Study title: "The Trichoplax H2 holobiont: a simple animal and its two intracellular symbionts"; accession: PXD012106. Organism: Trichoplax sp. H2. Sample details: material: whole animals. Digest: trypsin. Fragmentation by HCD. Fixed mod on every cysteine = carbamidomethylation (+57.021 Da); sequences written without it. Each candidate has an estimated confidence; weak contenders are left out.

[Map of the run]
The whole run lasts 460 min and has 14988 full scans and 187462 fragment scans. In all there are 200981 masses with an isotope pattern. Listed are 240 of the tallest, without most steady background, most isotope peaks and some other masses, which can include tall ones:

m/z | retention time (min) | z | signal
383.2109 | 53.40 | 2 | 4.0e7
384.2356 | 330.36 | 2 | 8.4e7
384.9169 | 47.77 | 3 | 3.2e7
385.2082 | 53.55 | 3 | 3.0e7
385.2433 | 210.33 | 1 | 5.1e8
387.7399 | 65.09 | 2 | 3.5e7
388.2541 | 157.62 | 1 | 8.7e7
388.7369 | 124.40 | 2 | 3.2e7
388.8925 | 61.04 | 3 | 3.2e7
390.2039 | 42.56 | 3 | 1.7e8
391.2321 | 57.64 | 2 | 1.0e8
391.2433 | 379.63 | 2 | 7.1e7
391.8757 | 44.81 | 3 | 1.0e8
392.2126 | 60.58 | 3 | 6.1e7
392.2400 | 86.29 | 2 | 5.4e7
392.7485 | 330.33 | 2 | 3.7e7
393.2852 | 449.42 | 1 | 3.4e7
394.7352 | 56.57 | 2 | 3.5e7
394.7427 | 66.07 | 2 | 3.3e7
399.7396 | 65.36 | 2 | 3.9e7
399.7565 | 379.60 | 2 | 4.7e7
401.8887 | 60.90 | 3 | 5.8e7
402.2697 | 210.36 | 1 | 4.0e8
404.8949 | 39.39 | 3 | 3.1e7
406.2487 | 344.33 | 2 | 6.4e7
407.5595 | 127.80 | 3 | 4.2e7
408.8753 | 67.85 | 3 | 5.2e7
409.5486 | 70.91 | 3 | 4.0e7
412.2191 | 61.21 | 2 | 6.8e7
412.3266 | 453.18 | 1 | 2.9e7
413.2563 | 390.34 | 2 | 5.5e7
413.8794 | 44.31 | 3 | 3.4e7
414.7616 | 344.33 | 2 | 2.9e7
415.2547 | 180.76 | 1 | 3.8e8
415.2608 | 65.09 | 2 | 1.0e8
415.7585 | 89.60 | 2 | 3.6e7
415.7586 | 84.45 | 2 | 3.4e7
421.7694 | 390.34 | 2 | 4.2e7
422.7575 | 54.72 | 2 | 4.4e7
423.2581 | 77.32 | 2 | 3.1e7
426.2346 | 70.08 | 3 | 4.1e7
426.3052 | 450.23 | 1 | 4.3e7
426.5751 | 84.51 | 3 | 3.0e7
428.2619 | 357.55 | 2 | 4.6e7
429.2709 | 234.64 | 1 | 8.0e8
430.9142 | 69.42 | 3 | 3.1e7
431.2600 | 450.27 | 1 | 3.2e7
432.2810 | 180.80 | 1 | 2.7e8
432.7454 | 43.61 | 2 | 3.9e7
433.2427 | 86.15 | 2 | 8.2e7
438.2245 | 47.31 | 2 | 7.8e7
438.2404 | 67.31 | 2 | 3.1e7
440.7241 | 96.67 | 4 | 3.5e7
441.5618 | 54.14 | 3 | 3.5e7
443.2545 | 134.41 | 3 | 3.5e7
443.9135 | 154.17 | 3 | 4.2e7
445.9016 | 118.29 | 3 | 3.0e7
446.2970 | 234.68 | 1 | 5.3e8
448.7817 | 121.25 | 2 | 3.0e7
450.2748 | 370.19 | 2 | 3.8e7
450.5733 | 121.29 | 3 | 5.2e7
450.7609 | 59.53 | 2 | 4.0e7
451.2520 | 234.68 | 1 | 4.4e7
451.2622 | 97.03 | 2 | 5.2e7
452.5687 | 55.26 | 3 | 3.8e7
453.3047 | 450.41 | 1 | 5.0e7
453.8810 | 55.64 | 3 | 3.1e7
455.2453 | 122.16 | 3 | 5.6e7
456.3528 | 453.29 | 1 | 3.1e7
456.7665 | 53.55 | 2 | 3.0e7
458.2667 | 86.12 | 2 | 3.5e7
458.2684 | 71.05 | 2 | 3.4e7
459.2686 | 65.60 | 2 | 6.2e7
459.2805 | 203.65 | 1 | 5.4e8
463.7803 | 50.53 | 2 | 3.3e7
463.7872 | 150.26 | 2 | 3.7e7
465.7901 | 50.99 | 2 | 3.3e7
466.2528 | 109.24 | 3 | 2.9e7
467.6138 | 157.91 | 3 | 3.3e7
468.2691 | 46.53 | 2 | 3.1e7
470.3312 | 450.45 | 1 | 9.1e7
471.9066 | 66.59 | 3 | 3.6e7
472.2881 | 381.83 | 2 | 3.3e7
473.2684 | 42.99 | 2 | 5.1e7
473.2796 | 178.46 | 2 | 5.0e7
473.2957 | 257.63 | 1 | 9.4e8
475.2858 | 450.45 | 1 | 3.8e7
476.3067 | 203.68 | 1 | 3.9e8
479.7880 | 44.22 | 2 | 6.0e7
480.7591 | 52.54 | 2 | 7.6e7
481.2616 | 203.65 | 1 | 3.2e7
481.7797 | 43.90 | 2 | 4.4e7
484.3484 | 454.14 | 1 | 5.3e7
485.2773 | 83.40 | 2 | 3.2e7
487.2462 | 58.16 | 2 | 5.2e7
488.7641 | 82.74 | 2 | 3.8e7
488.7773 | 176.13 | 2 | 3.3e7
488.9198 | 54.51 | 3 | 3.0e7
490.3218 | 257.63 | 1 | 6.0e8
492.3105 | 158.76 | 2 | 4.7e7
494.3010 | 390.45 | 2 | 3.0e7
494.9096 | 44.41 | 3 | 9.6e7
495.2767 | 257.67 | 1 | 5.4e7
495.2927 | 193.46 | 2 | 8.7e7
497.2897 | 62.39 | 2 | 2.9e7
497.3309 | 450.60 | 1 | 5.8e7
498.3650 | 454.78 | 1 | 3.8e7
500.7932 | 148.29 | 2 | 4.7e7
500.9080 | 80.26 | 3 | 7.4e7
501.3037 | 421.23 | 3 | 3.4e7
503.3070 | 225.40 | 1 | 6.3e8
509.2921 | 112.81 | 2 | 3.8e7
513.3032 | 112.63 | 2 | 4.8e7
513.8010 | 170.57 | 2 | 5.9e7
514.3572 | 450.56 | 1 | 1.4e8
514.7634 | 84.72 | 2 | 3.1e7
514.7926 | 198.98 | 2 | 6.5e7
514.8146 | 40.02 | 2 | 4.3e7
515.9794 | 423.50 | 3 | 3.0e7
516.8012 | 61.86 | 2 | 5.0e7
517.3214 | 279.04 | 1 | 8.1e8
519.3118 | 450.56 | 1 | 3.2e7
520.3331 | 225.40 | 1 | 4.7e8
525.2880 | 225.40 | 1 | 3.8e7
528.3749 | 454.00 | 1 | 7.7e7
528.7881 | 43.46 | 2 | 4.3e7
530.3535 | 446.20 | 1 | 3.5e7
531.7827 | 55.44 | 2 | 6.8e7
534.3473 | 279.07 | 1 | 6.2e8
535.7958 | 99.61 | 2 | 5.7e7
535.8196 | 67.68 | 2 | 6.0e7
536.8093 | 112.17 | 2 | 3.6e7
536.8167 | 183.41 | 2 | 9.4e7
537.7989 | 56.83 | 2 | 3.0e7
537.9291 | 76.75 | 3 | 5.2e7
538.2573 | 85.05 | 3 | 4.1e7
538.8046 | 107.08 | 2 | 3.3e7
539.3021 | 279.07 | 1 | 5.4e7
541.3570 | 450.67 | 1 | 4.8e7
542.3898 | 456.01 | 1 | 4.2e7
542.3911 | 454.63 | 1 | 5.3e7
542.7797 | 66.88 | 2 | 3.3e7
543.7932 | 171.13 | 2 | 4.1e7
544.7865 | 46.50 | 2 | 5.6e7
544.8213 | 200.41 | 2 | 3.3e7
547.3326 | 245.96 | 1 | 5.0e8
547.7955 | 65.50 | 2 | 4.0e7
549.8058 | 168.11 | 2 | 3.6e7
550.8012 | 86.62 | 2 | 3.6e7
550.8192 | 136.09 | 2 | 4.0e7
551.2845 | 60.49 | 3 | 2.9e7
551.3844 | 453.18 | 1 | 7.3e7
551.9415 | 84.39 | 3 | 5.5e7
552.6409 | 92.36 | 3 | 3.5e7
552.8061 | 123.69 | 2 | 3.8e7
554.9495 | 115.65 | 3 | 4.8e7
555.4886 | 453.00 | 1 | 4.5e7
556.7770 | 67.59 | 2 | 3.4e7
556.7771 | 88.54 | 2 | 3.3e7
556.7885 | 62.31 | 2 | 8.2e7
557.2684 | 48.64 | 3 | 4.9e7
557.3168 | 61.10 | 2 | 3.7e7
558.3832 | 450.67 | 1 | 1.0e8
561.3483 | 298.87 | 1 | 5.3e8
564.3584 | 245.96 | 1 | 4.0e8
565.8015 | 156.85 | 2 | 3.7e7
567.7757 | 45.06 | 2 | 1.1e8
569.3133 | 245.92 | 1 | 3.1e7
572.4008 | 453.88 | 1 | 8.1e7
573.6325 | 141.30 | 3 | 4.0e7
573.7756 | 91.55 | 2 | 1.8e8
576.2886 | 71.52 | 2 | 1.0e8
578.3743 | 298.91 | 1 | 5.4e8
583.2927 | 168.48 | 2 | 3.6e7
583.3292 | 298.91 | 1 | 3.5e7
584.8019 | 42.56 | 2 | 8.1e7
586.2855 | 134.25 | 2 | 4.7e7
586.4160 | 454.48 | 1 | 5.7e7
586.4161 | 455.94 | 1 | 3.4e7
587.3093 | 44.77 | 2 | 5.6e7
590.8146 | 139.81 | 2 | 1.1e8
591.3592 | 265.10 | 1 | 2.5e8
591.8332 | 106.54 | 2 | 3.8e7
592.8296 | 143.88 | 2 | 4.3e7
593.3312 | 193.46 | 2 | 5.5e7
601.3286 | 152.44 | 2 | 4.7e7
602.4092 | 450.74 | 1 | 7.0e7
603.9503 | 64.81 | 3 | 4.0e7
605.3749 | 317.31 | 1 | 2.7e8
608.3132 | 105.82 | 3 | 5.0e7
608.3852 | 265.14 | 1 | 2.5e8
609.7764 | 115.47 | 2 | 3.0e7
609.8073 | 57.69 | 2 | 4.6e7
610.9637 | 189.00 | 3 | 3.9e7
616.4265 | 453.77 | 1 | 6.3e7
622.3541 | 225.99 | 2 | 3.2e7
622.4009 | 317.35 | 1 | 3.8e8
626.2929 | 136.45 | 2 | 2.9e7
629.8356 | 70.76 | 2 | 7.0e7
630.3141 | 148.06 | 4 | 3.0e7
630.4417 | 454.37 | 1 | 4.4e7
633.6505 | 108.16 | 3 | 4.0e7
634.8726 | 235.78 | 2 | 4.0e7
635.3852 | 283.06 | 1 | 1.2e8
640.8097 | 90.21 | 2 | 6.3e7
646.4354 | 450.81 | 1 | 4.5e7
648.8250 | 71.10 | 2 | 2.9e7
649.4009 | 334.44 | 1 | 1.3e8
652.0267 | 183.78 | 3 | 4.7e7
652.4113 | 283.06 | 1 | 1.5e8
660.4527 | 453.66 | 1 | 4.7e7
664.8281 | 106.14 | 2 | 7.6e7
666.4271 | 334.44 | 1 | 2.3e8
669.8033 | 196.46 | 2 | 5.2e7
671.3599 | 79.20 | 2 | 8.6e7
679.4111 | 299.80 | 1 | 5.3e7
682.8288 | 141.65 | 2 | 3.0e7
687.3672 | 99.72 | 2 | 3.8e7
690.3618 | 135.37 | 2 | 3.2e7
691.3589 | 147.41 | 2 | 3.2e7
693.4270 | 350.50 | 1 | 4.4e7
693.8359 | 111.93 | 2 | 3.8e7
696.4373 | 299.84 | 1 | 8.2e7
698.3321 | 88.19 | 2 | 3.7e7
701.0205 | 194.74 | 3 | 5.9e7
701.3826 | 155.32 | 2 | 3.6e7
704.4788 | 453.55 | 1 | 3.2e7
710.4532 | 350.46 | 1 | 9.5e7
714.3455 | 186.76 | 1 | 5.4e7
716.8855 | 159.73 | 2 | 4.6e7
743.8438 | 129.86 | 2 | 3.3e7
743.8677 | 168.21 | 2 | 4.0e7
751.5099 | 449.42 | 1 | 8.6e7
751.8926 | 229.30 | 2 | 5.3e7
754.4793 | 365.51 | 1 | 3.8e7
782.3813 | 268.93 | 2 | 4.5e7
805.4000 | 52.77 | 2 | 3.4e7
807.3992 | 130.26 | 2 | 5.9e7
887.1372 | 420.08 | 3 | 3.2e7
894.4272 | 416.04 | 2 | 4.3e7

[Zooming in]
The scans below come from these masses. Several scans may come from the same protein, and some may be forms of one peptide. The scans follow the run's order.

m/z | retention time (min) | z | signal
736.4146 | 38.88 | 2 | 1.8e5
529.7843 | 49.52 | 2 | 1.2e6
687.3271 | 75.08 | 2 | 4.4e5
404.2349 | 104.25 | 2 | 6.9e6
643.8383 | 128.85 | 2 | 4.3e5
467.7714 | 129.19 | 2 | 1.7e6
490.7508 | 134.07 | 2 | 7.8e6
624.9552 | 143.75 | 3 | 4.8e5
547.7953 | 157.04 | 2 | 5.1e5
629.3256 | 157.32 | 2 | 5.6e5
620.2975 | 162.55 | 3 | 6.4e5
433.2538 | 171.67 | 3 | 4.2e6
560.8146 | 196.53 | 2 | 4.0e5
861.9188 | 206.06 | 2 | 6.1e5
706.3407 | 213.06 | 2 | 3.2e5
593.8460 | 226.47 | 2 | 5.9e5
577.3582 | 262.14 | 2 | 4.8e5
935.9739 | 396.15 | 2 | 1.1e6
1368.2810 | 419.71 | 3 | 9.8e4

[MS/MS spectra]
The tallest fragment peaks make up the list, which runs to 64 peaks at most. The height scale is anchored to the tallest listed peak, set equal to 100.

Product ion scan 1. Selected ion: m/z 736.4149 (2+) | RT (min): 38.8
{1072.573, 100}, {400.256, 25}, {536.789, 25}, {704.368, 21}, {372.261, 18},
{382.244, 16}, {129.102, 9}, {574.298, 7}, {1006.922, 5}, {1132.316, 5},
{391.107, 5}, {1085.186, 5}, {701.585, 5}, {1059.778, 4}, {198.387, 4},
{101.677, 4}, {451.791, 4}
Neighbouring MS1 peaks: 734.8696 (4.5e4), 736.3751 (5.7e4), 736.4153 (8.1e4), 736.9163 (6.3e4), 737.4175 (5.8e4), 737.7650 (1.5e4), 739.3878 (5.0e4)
Identified fragments: -
Call: no reliable match

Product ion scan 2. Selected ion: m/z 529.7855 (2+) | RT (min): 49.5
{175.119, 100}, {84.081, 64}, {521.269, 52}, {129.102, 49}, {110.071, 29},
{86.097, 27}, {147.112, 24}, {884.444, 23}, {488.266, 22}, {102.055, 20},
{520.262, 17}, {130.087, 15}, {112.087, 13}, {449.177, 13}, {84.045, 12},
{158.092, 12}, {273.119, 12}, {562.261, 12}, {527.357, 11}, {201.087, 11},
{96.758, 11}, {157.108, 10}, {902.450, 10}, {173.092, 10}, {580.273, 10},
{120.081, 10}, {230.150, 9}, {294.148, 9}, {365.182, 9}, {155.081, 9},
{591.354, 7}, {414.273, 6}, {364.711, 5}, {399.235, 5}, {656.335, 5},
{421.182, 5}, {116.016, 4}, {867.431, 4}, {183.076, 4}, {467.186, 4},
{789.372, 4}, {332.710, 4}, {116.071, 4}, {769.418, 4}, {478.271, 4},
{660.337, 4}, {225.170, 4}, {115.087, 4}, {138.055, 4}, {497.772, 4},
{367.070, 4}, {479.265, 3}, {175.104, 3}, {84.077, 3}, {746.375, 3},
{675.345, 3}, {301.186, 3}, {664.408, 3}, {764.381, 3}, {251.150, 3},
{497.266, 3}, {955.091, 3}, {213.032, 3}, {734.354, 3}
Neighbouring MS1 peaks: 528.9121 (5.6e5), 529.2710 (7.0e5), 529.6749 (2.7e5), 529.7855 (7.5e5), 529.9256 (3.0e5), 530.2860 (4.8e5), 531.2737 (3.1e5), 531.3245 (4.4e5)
Identified fragments:
mz,ion
175.119,y1
789.372,y6
902.450,y7
399.235,b3
656.335,b5
769.418,b6
884.444,b7
157.108,y1-H2O
158.092,y1-NH3
273.119,y2-NH3
521.269,p-NH3²⁺
84.045,Imm-E-H2O
86.097,Imm-L/I
102.055,Imm-E
112.087,Imm-R-NH3
Call: RLEEQLDR, probability 0.99
Protein: Beta-catenin-interacting ICAT domain-containing protein (TRIADDRAFT_27286, B3RZU2, Trichoplax adhaerens)
Further peaks fit a co-eluting peptide: EAEHLIAM[+15.9949]K, charge 2, m/z 529.27; its peaks: y1 147.112, b2 201.087, y2 294.148, y3 365.182, b4 467.186, y4 478.271, b5 580.273, y5 591.354

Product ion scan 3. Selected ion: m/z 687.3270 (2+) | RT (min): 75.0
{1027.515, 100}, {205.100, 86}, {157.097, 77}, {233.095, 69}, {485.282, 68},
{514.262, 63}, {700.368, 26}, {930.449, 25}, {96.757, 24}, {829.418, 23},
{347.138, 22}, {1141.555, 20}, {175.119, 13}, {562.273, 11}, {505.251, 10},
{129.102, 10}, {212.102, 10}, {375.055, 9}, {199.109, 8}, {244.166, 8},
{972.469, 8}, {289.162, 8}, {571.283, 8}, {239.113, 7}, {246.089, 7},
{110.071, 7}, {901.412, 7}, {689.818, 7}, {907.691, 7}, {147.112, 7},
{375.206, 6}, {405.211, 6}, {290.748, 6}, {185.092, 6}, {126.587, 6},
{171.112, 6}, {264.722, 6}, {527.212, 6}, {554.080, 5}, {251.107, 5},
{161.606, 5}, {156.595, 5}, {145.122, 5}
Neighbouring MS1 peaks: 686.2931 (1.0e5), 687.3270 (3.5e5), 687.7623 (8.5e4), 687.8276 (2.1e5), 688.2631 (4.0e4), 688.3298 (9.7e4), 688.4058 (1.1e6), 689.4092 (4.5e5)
Identified fragments:
mz,ion
175.119,y1
289.162,y2
485.282,y4
700.368,y6
829.418,y7
1027.515,y9
514.262,y9²⁺
1141.555,y10
571.283,y10²⁺
233.095,b2
347.138,b3
505.251,y9-H2O²⁺
562.273,y10-H2O²⁺
205.100,a2
171.112,internal-PT-CO
199.109,internal-PT
212.102,internal-NP
246.089,internal-MN
Call: TMNPTENTPVNR, probability 0.99
Protein: Uncharacterized protein (TRIADDRAFT_36897, B3RJ78, Trichoplax adhaerens)

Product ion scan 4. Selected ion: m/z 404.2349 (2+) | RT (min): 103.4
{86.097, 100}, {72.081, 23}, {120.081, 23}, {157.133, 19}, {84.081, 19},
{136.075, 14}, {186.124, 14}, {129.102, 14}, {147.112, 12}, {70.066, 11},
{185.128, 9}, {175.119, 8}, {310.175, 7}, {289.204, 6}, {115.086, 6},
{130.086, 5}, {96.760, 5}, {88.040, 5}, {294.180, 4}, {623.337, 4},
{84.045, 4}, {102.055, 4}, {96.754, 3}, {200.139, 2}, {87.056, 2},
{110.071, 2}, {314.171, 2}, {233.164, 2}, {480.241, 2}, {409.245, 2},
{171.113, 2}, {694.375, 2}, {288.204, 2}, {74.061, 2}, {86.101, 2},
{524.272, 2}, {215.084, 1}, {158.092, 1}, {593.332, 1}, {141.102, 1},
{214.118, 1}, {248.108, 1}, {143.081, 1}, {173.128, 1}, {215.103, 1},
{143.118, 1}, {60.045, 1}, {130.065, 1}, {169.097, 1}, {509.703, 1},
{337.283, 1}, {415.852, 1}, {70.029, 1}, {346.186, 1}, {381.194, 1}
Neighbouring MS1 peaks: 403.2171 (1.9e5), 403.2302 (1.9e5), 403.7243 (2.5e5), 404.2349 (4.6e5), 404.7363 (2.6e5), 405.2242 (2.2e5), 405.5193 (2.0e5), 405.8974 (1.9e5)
Identified fragments:
mz,ion
147.112,y1
310.175,y2
409.245,y3
524.272,y4
623.337,y5
694.375,y6
185.128,b2
129.102,y1-H2O
130.086,y1-NH3
157.133,a2
143.118,internal-AV-CO
171.113,internal-AV
215.103,internal-VD
314.171,internal-VDV
72.081,Imm-V
84.081,Imm-K-NH3
86.097,Imm-L/I
88.040,Imm-D
136.075,Imm-Y
Call: LAVDVYK, probability 0.95
Protein: Beta-catenin-interacting ICAT domain-containing protein (TRIADDRAFT_27286, B3RZU2, Trichoplax adhaerens)

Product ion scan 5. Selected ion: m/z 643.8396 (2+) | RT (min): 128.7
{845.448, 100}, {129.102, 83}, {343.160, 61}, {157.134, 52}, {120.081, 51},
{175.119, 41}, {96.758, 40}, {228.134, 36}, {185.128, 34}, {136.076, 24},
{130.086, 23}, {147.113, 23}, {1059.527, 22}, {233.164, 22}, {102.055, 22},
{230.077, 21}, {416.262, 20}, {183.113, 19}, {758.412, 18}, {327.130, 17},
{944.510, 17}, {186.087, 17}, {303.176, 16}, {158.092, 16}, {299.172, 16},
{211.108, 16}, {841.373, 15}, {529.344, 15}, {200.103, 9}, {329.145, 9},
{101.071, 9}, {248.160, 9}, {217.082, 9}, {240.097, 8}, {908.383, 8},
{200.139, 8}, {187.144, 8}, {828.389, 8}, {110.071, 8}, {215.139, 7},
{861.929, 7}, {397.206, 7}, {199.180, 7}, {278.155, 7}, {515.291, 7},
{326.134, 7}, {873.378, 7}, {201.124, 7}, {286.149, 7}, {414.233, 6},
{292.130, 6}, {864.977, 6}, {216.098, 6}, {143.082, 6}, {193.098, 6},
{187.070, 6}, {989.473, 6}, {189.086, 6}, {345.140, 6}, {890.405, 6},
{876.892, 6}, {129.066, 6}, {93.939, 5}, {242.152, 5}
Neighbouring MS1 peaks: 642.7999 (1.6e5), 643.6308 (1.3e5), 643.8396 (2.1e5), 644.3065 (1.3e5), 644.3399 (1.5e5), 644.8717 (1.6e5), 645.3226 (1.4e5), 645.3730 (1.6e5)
Identified fragments:
mz,ion
175.119,y1
303.176,y2
416.262,y3
529.344,y4
758.412,y6
845.448,y7
944.510,y8
1059.527,y9
228.134,b2
343.160,b3
158.092,y1-NH3
286.149,y2-NH3
211.108,b2-NH3
326.134,b3-NH3
200.139,a2
329.145,internal-NDV
101.071,Imm-Q
Call: INDVSNDLIQR, probability 0.99
Protein: a variant or close relative of Uncharacterized protein (TRIADDRAFT_36897, B3RJ78, Trichoplax adhaerens)

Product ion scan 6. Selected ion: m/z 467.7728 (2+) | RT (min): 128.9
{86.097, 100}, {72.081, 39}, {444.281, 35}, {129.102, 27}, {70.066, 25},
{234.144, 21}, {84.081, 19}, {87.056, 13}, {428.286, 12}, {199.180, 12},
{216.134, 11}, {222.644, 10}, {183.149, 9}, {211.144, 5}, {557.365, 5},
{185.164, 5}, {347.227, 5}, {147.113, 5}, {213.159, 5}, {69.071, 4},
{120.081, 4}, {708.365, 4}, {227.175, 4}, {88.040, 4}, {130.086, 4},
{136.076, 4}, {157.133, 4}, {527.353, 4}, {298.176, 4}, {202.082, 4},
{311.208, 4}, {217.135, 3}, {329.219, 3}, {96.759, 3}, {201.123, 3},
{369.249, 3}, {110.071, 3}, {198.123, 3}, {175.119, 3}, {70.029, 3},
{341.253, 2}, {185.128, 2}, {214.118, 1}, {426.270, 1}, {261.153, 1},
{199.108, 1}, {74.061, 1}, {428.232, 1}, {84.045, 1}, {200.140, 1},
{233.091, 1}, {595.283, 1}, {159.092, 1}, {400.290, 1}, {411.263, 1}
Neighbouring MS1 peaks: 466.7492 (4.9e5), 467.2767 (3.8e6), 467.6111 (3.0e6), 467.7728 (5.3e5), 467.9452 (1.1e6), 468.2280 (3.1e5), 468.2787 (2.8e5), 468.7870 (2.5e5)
Identified fragments:
mz,ion
147.113,y1
234.144,y2
347.227,y3
216.134,b2
129.102,y1-H2O
130.086,y1-NH3
329.219,y3-H2O
198.123,b2-H2O
199.108,b2-NH3
298.176,b3-NH3
199.180,internal-IL-CO
201.123,internal-LS
227.175,internal-IL
72.081,Imm-V
84.081,Imm-K-NH3
86.097,Imm-L/I
217.135,b2+i
Call: KSVCILSK, probability 0.45 / other, probability 0.55
Protein: AVL9/DENND6 domain-containing protein (TRIADDRAFT_55007, B3RQJ0, Trichoplax adhaerens), if the peptide is right
Further peaks fit a co-eluting peptide: SKLVVNSDIPLSK, charge 3, m/z 467.28; its peaks: b4 428.286, y4 444.281, b5 527.353, y5 557.365

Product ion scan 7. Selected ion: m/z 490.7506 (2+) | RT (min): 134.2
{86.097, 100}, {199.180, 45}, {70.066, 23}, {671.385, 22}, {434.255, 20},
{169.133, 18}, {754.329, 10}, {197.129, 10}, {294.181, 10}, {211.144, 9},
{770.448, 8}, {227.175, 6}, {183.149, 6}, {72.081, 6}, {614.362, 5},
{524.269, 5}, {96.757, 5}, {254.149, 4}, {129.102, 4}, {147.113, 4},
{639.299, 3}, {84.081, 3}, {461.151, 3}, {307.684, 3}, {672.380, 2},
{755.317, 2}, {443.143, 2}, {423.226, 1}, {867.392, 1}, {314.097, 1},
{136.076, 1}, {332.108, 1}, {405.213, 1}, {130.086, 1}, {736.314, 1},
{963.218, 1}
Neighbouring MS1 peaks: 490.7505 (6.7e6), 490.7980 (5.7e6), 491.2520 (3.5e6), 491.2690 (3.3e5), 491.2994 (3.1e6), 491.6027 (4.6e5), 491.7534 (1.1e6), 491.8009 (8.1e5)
Identified fragments:
mz,ion
147.113,y1
754.329,y6
867.392,y7
227.175,b2
129.102,y1-H2O
130.086,y1-NH3
736.314,y6-H2O
199.180,a2
84.081,Imm-K-NH3
86.097,Imm-L/I
Call: LLTCQM[+15.9949]AK, probability 0.30 / other, probability 0.70
Protein: AVL9/DENND6 domain-containing protein (TRIADDRAFT_55007, B3RQJ0, Trichoplax adhaerens), if the peptide is right

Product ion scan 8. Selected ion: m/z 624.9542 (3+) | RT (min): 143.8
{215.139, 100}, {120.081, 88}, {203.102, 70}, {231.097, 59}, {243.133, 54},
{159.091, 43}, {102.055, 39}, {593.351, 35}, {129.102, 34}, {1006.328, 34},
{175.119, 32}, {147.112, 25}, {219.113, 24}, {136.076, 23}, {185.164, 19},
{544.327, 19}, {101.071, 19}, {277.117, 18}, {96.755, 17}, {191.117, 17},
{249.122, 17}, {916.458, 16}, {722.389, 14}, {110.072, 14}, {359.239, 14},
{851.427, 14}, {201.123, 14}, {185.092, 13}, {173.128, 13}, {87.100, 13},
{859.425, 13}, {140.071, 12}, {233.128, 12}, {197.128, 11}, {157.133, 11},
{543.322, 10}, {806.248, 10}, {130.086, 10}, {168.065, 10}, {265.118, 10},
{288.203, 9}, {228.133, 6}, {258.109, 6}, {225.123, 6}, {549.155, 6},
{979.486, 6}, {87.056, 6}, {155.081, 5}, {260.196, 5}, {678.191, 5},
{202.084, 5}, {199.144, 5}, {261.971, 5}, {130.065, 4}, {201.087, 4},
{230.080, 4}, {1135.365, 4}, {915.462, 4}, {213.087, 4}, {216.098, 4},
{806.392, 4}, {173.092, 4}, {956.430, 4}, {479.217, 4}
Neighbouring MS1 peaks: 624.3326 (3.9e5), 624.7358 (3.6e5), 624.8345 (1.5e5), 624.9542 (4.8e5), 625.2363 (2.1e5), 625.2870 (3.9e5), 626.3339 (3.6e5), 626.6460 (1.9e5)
Identified fragments:
mz,ion
175.119,y1
288.203,y2
359.239,y3
593.351,y5
722.389,y6
851.427,y7
979.486,y8
231.097,b2
213.087,b2-H2O
203.102,a2
87.056,Imm-N
101.071,Imm-Q
102.055,Imm-E
110.072,Imm-H
120.081,Imm-F
159.091,Imm-W
Call: TEFEWSNQEEPHAIR, probability 0.99
Protein: sphingolipid 4-desaturase (TRIADDRAFT_50675, B3S589, Trichoplax adhaerens)

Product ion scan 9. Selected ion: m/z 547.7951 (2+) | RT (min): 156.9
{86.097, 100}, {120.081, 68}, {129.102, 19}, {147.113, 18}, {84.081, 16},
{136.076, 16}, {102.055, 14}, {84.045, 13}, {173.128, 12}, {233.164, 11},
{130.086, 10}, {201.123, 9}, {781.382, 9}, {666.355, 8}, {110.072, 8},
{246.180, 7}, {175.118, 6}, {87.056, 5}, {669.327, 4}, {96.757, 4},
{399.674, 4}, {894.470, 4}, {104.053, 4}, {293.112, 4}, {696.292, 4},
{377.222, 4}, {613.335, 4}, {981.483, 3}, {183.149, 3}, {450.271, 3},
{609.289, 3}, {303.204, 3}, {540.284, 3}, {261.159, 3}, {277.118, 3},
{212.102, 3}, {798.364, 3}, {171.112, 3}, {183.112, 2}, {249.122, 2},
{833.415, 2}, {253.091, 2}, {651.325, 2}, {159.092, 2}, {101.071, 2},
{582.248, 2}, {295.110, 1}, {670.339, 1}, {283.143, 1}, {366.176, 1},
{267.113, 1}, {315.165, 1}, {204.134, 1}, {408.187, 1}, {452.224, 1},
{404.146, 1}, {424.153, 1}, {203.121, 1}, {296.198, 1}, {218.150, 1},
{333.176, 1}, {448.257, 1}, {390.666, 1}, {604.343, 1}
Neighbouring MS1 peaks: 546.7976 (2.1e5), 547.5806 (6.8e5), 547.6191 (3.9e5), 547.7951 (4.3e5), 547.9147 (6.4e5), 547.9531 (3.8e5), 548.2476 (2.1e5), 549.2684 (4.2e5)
Identified fragments:
mz,ion
175.118,y1
452.224,y3
666.355,y5
781.382,y6
894.470,y7
201.123,b2
183.112,b2-H2O
296.198,b3-H2O
173.128,a2
86.097,Imm-L/I
87.056,Imm-N
136.076,Imm-Y
Call: ISIDTINYR, probability 0.99
Protein: MAM domain-containing protein (TRIADDRAFT_53504, B3RPE3, Trichoplax adhaerens)

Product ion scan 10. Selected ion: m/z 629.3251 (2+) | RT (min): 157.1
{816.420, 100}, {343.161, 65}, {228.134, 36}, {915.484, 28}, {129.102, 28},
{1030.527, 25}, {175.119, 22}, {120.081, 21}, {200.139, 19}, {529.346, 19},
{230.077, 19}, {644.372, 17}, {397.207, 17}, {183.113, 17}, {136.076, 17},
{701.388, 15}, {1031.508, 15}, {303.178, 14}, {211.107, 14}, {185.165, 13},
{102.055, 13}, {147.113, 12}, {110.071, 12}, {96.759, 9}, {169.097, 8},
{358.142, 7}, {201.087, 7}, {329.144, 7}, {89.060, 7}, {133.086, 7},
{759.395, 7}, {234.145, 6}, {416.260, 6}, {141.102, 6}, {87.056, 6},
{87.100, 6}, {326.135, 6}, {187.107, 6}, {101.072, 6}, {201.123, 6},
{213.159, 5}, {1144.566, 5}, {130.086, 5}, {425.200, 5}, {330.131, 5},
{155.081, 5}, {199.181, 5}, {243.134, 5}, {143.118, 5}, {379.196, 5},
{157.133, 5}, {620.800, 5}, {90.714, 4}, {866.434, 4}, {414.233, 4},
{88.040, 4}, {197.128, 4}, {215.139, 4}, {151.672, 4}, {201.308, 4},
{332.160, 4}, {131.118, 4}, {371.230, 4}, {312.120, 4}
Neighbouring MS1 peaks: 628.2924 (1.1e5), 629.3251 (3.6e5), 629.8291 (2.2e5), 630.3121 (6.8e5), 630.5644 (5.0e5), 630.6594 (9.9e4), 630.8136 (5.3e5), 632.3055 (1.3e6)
Identified fragments:
mz,ion
175.119,y1
303.178,y2
416.260,y3
529.346,y4
644.372,y5
759.395,y6
816.420,y7
915.484,y8
1030.527,y9
1144.566,y10
228.134,b2
343.161,b3
211.107,b2-NH3
326.135,b3-NH3
425.200,b4-NH3
200.139,a2
230.077,internal-ND
329.144,internal-NDV
87.056,Imm-N
88.040,Imm-D
101.072,Imm-Q
Call: INDVGDDLLQR, probability 0.99
Protein: Uncharacterized protein (TRIADDRAFT_36897, B3RJ78, Trichoplax adhaerens)

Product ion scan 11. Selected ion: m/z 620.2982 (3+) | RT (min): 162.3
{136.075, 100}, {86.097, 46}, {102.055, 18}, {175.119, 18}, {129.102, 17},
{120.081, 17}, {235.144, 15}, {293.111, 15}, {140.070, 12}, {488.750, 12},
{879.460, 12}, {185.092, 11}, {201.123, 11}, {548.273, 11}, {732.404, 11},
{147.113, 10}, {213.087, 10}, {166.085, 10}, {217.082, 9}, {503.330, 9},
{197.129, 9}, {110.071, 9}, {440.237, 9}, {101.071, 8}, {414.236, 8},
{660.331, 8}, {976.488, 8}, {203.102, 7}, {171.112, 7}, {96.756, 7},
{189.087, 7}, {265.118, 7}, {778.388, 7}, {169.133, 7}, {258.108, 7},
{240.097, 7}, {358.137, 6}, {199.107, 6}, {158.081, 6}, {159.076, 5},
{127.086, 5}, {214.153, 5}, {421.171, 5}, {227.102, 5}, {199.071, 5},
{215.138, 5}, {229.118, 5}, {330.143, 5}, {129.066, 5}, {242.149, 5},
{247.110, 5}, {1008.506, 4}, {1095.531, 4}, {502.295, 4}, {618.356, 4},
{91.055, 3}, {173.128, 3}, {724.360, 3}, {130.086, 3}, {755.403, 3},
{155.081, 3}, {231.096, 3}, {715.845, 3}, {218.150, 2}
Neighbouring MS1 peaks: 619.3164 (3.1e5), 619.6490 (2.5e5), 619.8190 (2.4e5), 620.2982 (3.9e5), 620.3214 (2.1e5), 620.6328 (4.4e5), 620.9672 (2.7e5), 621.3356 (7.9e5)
Identified fragments:
mz,ion
175.119,y1
503.330,y4
618.356,y5
732.404,y6
879.460,y7
440.237,y7²⁺
1008.506,y8
1095.531,y9
548.273,y9²⁺
231.096,b2
660.331,y11-NH3²⁺
724.360,y12-H2O²⁺
213.087,b2-H2O
102.055,a1
203.102,a2
173.128,internal-LS-CO
189.087,internal-SE-CO
199.071,internal-SE-H2O
201.123,internal-LS
214.153,internal-QL-CO
217.082,internal-SE
240.097,internal-EQ-H2O
242.149,internal-QL
258.108,internal-EQ
265.118,internal-TY
293.111,internal-YE
421.171,internal-YEQ
86.097,Imm-L/I
101.071,Imm-Q
120.081,Imm-F
136.075,Imm-Y
Call: ETYEQLSEFNDSLKR, probability 0.99
Protein: Beta-catenin-interacting ICAT domain-containing protein (TRIADDRAFT_27286, B3RZU2, Trichoplax adhaerens)

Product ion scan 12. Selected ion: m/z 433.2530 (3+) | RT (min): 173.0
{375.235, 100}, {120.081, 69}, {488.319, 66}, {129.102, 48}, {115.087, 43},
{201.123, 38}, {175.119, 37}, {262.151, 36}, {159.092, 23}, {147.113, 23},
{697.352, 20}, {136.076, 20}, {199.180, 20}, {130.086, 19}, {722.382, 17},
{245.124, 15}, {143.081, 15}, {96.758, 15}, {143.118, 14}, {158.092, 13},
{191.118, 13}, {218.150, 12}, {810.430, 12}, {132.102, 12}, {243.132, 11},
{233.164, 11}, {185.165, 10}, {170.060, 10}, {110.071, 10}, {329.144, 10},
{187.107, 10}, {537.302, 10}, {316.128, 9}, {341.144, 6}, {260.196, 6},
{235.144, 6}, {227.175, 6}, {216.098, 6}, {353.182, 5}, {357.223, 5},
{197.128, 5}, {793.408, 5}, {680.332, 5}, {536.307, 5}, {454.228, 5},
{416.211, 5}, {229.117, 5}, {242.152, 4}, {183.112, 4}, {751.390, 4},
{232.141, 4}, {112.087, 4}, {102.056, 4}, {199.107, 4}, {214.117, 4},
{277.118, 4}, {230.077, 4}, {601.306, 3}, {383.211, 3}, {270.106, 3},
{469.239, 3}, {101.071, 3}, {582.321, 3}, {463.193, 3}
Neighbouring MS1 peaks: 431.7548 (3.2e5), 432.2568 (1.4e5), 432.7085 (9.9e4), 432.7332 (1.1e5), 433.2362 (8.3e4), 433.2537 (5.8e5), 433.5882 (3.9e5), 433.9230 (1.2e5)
Identified fragments: -
Call: unassigned

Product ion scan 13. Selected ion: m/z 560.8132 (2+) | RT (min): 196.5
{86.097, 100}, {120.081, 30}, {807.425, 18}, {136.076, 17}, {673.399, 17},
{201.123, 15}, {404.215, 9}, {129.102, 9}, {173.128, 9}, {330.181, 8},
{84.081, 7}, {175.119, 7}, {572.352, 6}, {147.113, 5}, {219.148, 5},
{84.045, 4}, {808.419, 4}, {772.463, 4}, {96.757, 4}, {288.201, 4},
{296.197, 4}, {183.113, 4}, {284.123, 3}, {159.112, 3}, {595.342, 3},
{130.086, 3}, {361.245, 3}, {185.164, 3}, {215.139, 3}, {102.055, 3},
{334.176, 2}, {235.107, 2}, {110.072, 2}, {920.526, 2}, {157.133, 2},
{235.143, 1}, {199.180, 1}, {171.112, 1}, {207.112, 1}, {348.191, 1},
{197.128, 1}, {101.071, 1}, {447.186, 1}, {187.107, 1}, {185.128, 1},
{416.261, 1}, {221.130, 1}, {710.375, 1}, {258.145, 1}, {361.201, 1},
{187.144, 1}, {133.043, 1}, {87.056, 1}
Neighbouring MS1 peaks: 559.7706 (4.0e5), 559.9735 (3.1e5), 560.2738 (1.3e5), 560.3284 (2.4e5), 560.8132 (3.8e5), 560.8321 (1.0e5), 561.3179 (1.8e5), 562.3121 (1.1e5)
Identified fragments:
mz,ion
147.113,y1
361.245,y3
595.342,y5
710.375,y6
807.425,y7
404.215,y7²⁺
201.123,b2
129.102,y1-H2O
130.086,y1-NH3
183.113,b2-H2O
296.197,b3-H2O
173.128,a2
187.144,internal-LT-CO
197.128,internal-LT-H2O
207.112,internal-AY-CO
215.139,internal-LT
235.107,internal-AY
284.123,internal-PDA
348.191,internal-AYL
447.186,internal-PDAY
84.081,Imm-K-NH3
86.097,Imm-L/I
136.076,Imm-Y
Call: LSIPDAYLTK, probability 0.90
Protein: MAM domain-containing protein (TRIADDRAFT_53504, B3RPE3, Trichoplax adhaerens)

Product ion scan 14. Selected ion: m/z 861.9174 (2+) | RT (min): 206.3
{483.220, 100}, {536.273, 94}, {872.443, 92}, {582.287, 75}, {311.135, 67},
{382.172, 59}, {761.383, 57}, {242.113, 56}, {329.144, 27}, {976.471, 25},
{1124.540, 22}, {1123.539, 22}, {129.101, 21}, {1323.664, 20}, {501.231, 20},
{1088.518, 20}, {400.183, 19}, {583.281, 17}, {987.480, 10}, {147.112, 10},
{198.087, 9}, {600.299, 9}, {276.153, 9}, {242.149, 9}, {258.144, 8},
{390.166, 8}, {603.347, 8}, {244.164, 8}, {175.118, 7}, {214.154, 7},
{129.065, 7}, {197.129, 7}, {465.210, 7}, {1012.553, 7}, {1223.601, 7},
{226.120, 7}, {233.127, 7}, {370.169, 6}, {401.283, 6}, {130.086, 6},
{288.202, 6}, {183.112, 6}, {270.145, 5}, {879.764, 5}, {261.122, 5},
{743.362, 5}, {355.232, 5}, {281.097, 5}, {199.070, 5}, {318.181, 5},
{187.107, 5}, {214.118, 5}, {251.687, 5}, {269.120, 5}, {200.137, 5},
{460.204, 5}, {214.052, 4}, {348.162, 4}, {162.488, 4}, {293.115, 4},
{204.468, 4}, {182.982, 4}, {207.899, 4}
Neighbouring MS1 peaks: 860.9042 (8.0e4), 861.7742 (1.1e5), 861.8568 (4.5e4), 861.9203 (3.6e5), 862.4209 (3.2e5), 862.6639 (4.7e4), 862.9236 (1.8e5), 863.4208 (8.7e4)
Identified fragments:
mz,ion
147.112,y1
276.153,y2
536.273,y4
761.383,y6
976.471,y8
1123.539,y9
1323.664,y11
242.113,b2
329.144,b3
400.183,b4
501.231,b5
600.299,b6
129.101,y1-H2O
130.086,y1-NH3
258.144,y2-H2O
743.362,y6-H2O
311.135,b3-H2O
382.172,b4-H2O
483.220,b5-H2O
582.287,b6-H2O
583.281,b6-NH3
214.118,a2
226.120,internal-QP
233.127,internal-PY-CO
261.122,internal-PY
293.115,internal-YE
390.166,internal-PYE
1124.540,y9+i
Call: [+42.0106]-AQSATVFSQPQPYEK, probability 0.99
Protein: Uncharacterized protein (TRIADDRAFT_63887, B3RVZ6, Trichoplax adhaerens)

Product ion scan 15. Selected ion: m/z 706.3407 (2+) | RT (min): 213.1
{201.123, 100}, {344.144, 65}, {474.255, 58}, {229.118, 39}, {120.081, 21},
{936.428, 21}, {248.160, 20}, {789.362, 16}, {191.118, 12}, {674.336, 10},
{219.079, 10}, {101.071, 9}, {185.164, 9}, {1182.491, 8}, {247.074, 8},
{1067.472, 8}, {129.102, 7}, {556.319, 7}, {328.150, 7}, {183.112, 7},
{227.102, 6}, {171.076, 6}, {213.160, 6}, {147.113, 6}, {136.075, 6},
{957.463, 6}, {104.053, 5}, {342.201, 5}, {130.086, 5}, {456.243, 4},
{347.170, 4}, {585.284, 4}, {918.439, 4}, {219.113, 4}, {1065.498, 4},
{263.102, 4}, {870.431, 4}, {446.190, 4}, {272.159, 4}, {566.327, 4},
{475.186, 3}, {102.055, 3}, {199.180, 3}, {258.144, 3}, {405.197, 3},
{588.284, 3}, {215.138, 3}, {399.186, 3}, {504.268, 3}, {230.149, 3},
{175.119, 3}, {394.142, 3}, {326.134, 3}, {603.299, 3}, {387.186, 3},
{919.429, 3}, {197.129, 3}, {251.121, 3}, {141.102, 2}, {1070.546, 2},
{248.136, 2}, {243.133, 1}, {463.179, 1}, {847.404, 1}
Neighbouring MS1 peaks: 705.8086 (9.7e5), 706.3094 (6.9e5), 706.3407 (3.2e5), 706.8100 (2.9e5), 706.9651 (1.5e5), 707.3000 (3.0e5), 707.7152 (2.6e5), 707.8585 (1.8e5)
Identified fragments:
mz,ion
147.113,y1
405.197,y3
504.268,y4
847.404,y7
918.439,y8
1065.498,y9
219.113,b2
347.170,b3
129.102,y1-H2O
130.086,y1-NH3
258.144,y2-H2O
387.186,y3-H2O
588.284,y10-H2O²⁺
191.118,a2
101.071,Imm-Q
102.055,Imm-E
120.081,Imm-F
Call: AFQFADDIVEEK, probability 0.90
Protein: Uncharacterized protein (TRIADDRAFT_36897, B3RJ78, Trichoplax adhaerens)

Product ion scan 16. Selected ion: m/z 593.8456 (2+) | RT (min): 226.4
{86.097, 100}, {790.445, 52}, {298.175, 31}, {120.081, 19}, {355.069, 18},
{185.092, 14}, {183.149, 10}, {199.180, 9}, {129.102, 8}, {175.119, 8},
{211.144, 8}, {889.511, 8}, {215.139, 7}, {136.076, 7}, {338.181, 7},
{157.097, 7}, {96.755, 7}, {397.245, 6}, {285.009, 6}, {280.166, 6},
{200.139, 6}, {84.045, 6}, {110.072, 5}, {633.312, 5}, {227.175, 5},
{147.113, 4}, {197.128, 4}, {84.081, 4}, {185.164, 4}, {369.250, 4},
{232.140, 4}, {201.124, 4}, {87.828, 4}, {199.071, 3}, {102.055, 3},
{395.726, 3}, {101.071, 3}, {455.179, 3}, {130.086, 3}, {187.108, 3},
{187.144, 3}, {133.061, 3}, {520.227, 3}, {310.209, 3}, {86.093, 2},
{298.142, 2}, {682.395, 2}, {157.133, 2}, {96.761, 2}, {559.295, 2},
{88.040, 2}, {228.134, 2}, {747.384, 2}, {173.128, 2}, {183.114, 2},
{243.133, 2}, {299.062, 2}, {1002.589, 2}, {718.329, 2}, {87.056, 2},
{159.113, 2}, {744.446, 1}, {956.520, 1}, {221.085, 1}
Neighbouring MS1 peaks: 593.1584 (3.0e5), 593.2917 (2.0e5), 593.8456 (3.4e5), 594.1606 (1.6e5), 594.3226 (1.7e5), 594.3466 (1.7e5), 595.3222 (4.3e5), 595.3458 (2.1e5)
Identified fragments:
mz,ion
175.119,y1
338.181,y2
790.445,y6
395.726,y6²⁺
889.511,y7
1002.589,y8
185.092,b2
298.175,b3
397.245,b4
280.166,b3-H2O
157.097,a2
369.250,a4
183.149,internal-PI-CO
197.128,internal-VP
199.180,internal-LI-CO
211.144,internal-PI
215.139,internal-IE-CO
227.175,internal-LI
243.133,internal-IE
310.209,internal-PIV
84.045,Imm-E-H2O
86.097,Imm-L/I
102.055,Imm-E
136.076,Imm-Y
Call: SPIVPLIEYR, probability 0.99
Protein: Uncharacterized protein (TRIADDRAFT_36897, B3RJ78, Trichoplax adhaerens)

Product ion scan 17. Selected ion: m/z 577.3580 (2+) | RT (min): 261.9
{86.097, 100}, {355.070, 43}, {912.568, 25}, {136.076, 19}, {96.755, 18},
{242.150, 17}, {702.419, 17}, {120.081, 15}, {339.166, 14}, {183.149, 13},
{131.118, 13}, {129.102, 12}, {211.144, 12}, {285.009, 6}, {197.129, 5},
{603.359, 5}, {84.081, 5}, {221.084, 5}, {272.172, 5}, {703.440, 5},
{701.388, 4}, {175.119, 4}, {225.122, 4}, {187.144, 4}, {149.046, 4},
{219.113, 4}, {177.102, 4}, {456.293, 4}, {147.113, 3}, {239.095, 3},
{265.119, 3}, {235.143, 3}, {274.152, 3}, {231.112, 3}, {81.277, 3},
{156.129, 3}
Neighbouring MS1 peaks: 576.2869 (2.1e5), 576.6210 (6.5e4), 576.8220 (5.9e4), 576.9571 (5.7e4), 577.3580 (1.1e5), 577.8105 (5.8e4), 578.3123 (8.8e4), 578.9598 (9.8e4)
Identified fragments:
mz,ion
175.119,y1
272.172,y2
456.293,y4
603.359,y5
912.568,y8
242.150,b2
225.122,b2-NH3
183.149,internal-PI-CO
211.144,internal-PI
219.113,internal-FA
86.097,Imm-L/I
120.081,Imm-F
Call: LQPIVFALPR, probability 0.99
Protein: Uncharacterized protein (TRIADDRAFT_36897, B3RJ78, Trichoplax adhaerens)

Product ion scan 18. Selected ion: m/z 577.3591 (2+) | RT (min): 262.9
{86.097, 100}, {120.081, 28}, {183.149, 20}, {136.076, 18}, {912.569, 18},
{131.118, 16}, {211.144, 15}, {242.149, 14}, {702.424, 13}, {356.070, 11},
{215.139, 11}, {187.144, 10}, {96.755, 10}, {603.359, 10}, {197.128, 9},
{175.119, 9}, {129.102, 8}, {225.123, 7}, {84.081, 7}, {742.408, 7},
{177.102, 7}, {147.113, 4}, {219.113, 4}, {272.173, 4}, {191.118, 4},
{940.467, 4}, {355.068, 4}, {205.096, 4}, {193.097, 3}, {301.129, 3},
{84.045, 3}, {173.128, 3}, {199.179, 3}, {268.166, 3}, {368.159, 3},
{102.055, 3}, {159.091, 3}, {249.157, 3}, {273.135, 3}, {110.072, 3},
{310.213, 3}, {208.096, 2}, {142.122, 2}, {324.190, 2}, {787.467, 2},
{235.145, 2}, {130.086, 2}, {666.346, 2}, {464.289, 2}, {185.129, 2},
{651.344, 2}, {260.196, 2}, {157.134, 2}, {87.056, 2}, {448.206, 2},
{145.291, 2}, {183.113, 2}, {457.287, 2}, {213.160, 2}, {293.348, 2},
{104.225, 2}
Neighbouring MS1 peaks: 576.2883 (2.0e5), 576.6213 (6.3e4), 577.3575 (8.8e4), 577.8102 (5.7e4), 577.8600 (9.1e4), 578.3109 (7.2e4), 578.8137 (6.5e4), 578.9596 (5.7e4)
Same precursor as scan 17. Shared peaks include scan 17's b2, y1, y2, y5 and y8.
Identified fragments:
mz,ion
175.119,y1
272.173,y2
603.359,y5
702.424,y6
912.569,y8
242.149,b2
225.123,b2-NH3
157.134,internal-AL-CO
183.149,internal-PI-CO
185.129,internal-AL
191.118,internal-FA-CO
211.144,internal-PI
213.160,internal-IV
219.113,internal-FA
310.213,internal-PIV
84.045,Imm-Q-NH3
86.097,Imm-L/I
120.081,Imm-F
Call: LQPIVFALPR, probability 0.98
Protein: Uncharacterized protein (TRIADDRAFT_36897, B3RJ78, Trichoplax adhaerens)

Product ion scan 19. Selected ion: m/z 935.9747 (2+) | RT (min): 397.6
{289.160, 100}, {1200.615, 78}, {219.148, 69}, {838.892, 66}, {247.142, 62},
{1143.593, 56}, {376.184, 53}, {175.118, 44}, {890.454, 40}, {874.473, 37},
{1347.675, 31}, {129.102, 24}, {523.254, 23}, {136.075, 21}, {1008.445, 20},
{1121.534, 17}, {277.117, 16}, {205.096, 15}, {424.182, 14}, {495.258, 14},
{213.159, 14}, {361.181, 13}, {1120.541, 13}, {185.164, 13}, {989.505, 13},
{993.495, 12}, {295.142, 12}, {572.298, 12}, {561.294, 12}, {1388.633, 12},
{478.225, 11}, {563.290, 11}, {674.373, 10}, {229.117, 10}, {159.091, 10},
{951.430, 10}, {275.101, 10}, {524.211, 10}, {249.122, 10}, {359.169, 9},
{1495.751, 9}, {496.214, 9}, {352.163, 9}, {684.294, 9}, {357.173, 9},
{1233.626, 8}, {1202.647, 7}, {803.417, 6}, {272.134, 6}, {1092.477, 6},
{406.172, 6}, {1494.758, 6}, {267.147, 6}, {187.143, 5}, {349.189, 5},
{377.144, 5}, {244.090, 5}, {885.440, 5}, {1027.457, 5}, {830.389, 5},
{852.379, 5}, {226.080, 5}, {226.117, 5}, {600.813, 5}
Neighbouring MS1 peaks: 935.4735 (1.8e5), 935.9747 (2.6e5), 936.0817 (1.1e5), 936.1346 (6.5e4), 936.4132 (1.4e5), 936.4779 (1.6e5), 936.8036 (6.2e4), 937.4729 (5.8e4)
Identified fragments:
mz,ion
175.118,y1
563.290,y5
874.473,y8
989.505,y9
495.258,y9²⁺
1120.541,y10
1233.626,y11
213.159,b2
185.164,a2
136.075,Imm-Y
Call: VIYDFIMDPTIGPYAR, probability 0.98
Protein: sphingolipid 4-desaturase (TRIADDRAFT_50675, B3S589, Trichoplax adhaerens)
Further peaks fit a co-eluting peptide: FVEFFGPGVSELSIADR, charge 2, m/z 935.47; its peaks: b2 247.142, y3 361.181, b3 376.184, b4 523.254, y5 561.294, y7 803.417, y8 890.454, y11 1143.593, y12 1200.615, y14 1494.758

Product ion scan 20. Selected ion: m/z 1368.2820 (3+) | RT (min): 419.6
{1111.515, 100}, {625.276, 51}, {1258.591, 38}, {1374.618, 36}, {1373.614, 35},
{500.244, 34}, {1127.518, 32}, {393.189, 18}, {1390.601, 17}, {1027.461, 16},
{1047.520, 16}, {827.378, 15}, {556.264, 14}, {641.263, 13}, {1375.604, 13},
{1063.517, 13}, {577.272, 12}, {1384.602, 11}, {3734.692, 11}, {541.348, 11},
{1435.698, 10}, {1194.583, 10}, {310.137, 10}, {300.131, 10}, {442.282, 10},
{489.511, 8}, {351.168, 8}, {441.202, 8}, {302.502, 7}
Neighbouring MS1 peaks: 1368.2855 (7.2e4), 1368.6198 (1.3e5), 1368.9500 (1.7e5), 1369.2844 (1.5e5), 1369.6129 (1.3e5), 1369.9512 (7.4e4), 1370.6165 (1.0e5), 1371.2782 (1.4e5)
Identified fragments: -
Call: no reliable match

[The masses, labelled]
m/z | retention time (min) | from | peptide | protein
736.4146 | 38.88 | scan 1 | unassigned | -
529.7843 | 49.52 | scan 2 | RLEEQLDR | Beta-catenin-interacting ICAT domain-containing protein (B3RZU2)
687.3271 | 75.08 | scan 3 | TMNPTENTPVNR | Uncharacterized protein (B3RJ78)
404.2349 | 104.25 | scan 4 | LAVDVYK | Beta-catenin-interacting ICAT domain-containing protein (B3RZU2)
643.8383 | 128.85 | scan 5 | INDVSNDLIQR | a variant or close relative of Uncharacterized protein (B3RJ78)
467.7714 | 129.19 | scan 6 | KSVCILSK (only a guess) | AVL9/DENND6 domain-containing protein (B3RQJ0), if the peptide is right
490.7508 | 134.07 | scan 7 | LLTCQM[+15.9949]AK (only a guess) | AVL9/DENND6 domain-containing protein (B3RQJ0), if the peptide is right
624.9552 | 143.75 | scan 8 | TEFEWSNQEEPHAIR | sphingolipid 4-desaturase (B3S589)
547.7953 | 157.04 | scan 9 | ISIDTINYR | MAM domain-containing protein (B3RPE3)
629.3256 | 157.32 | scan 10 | INDVGDDLLQR | Uncharacterized protein (B3RJ78)
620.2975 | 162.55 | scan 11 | ETYEQLSEFNDSLKR | Beta-catenin-interacting ICAT domain-containing protein (B3RZU2)
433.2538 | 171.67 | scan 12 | unassigned | -
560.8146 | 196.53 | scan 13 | LSIPDAYLTK | MAM domain-containing protein (B3RPE3)
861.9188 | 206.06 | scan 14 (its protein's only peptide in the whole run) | [+42.0106]-AQSATVFSQPQPYEK | Uncharacterized protein (B3RVZ6) (rests on one peptide)
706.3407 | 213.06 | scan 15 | AFQFADDIVEEK | Uncharacterized protein (B3RJ78)
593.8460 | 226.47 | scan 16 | SPIVPLIEYR | Uncharacterized protein (B3RJ78)
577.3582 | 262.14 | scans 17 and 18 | LQPIVFALPR | Uncharacterized protein (B3RJ78)
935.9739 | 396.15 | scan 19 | VIYDFIMDPTIGPYAR | sphingolipid 4-desaturase (B3S589)
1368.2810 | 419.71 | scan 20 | unassigned | -

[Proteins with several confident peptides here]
- Scans 2, 4 and 11: 3 peptides of Beta-catenin-interacting ICAT domain-containing protein (TRIADDRAFT_27286, B3RZU2, Trichoplax adhaerens). These scans cover residues 15-22, 48-62 and 122-128 of its 190 residues.
- Scans 3, 5, 10, 15, 16, 17 and 18: 6 peptides of Uncharacterized protein (TRIADDRAFT_36897, B3RJ78, Trichoplax adhaerens) or of its close relatives.
- Scans 8 and 19: 2 peptides of sphingolipid 4-desaturase (TRIADDRAFT_50675, B3S589, Trichoplax adhaerens). These scans cover residues 8-22 and 296-311 of its 339 residues.
- Scans 9 and 13: 2 peptides of MAM domain-containing protein (TRIADDRAFT_53504, B3RPE3, Trichoplax adhaerens). These scans cover residues 216-224 and 347-356 of its 430 residues.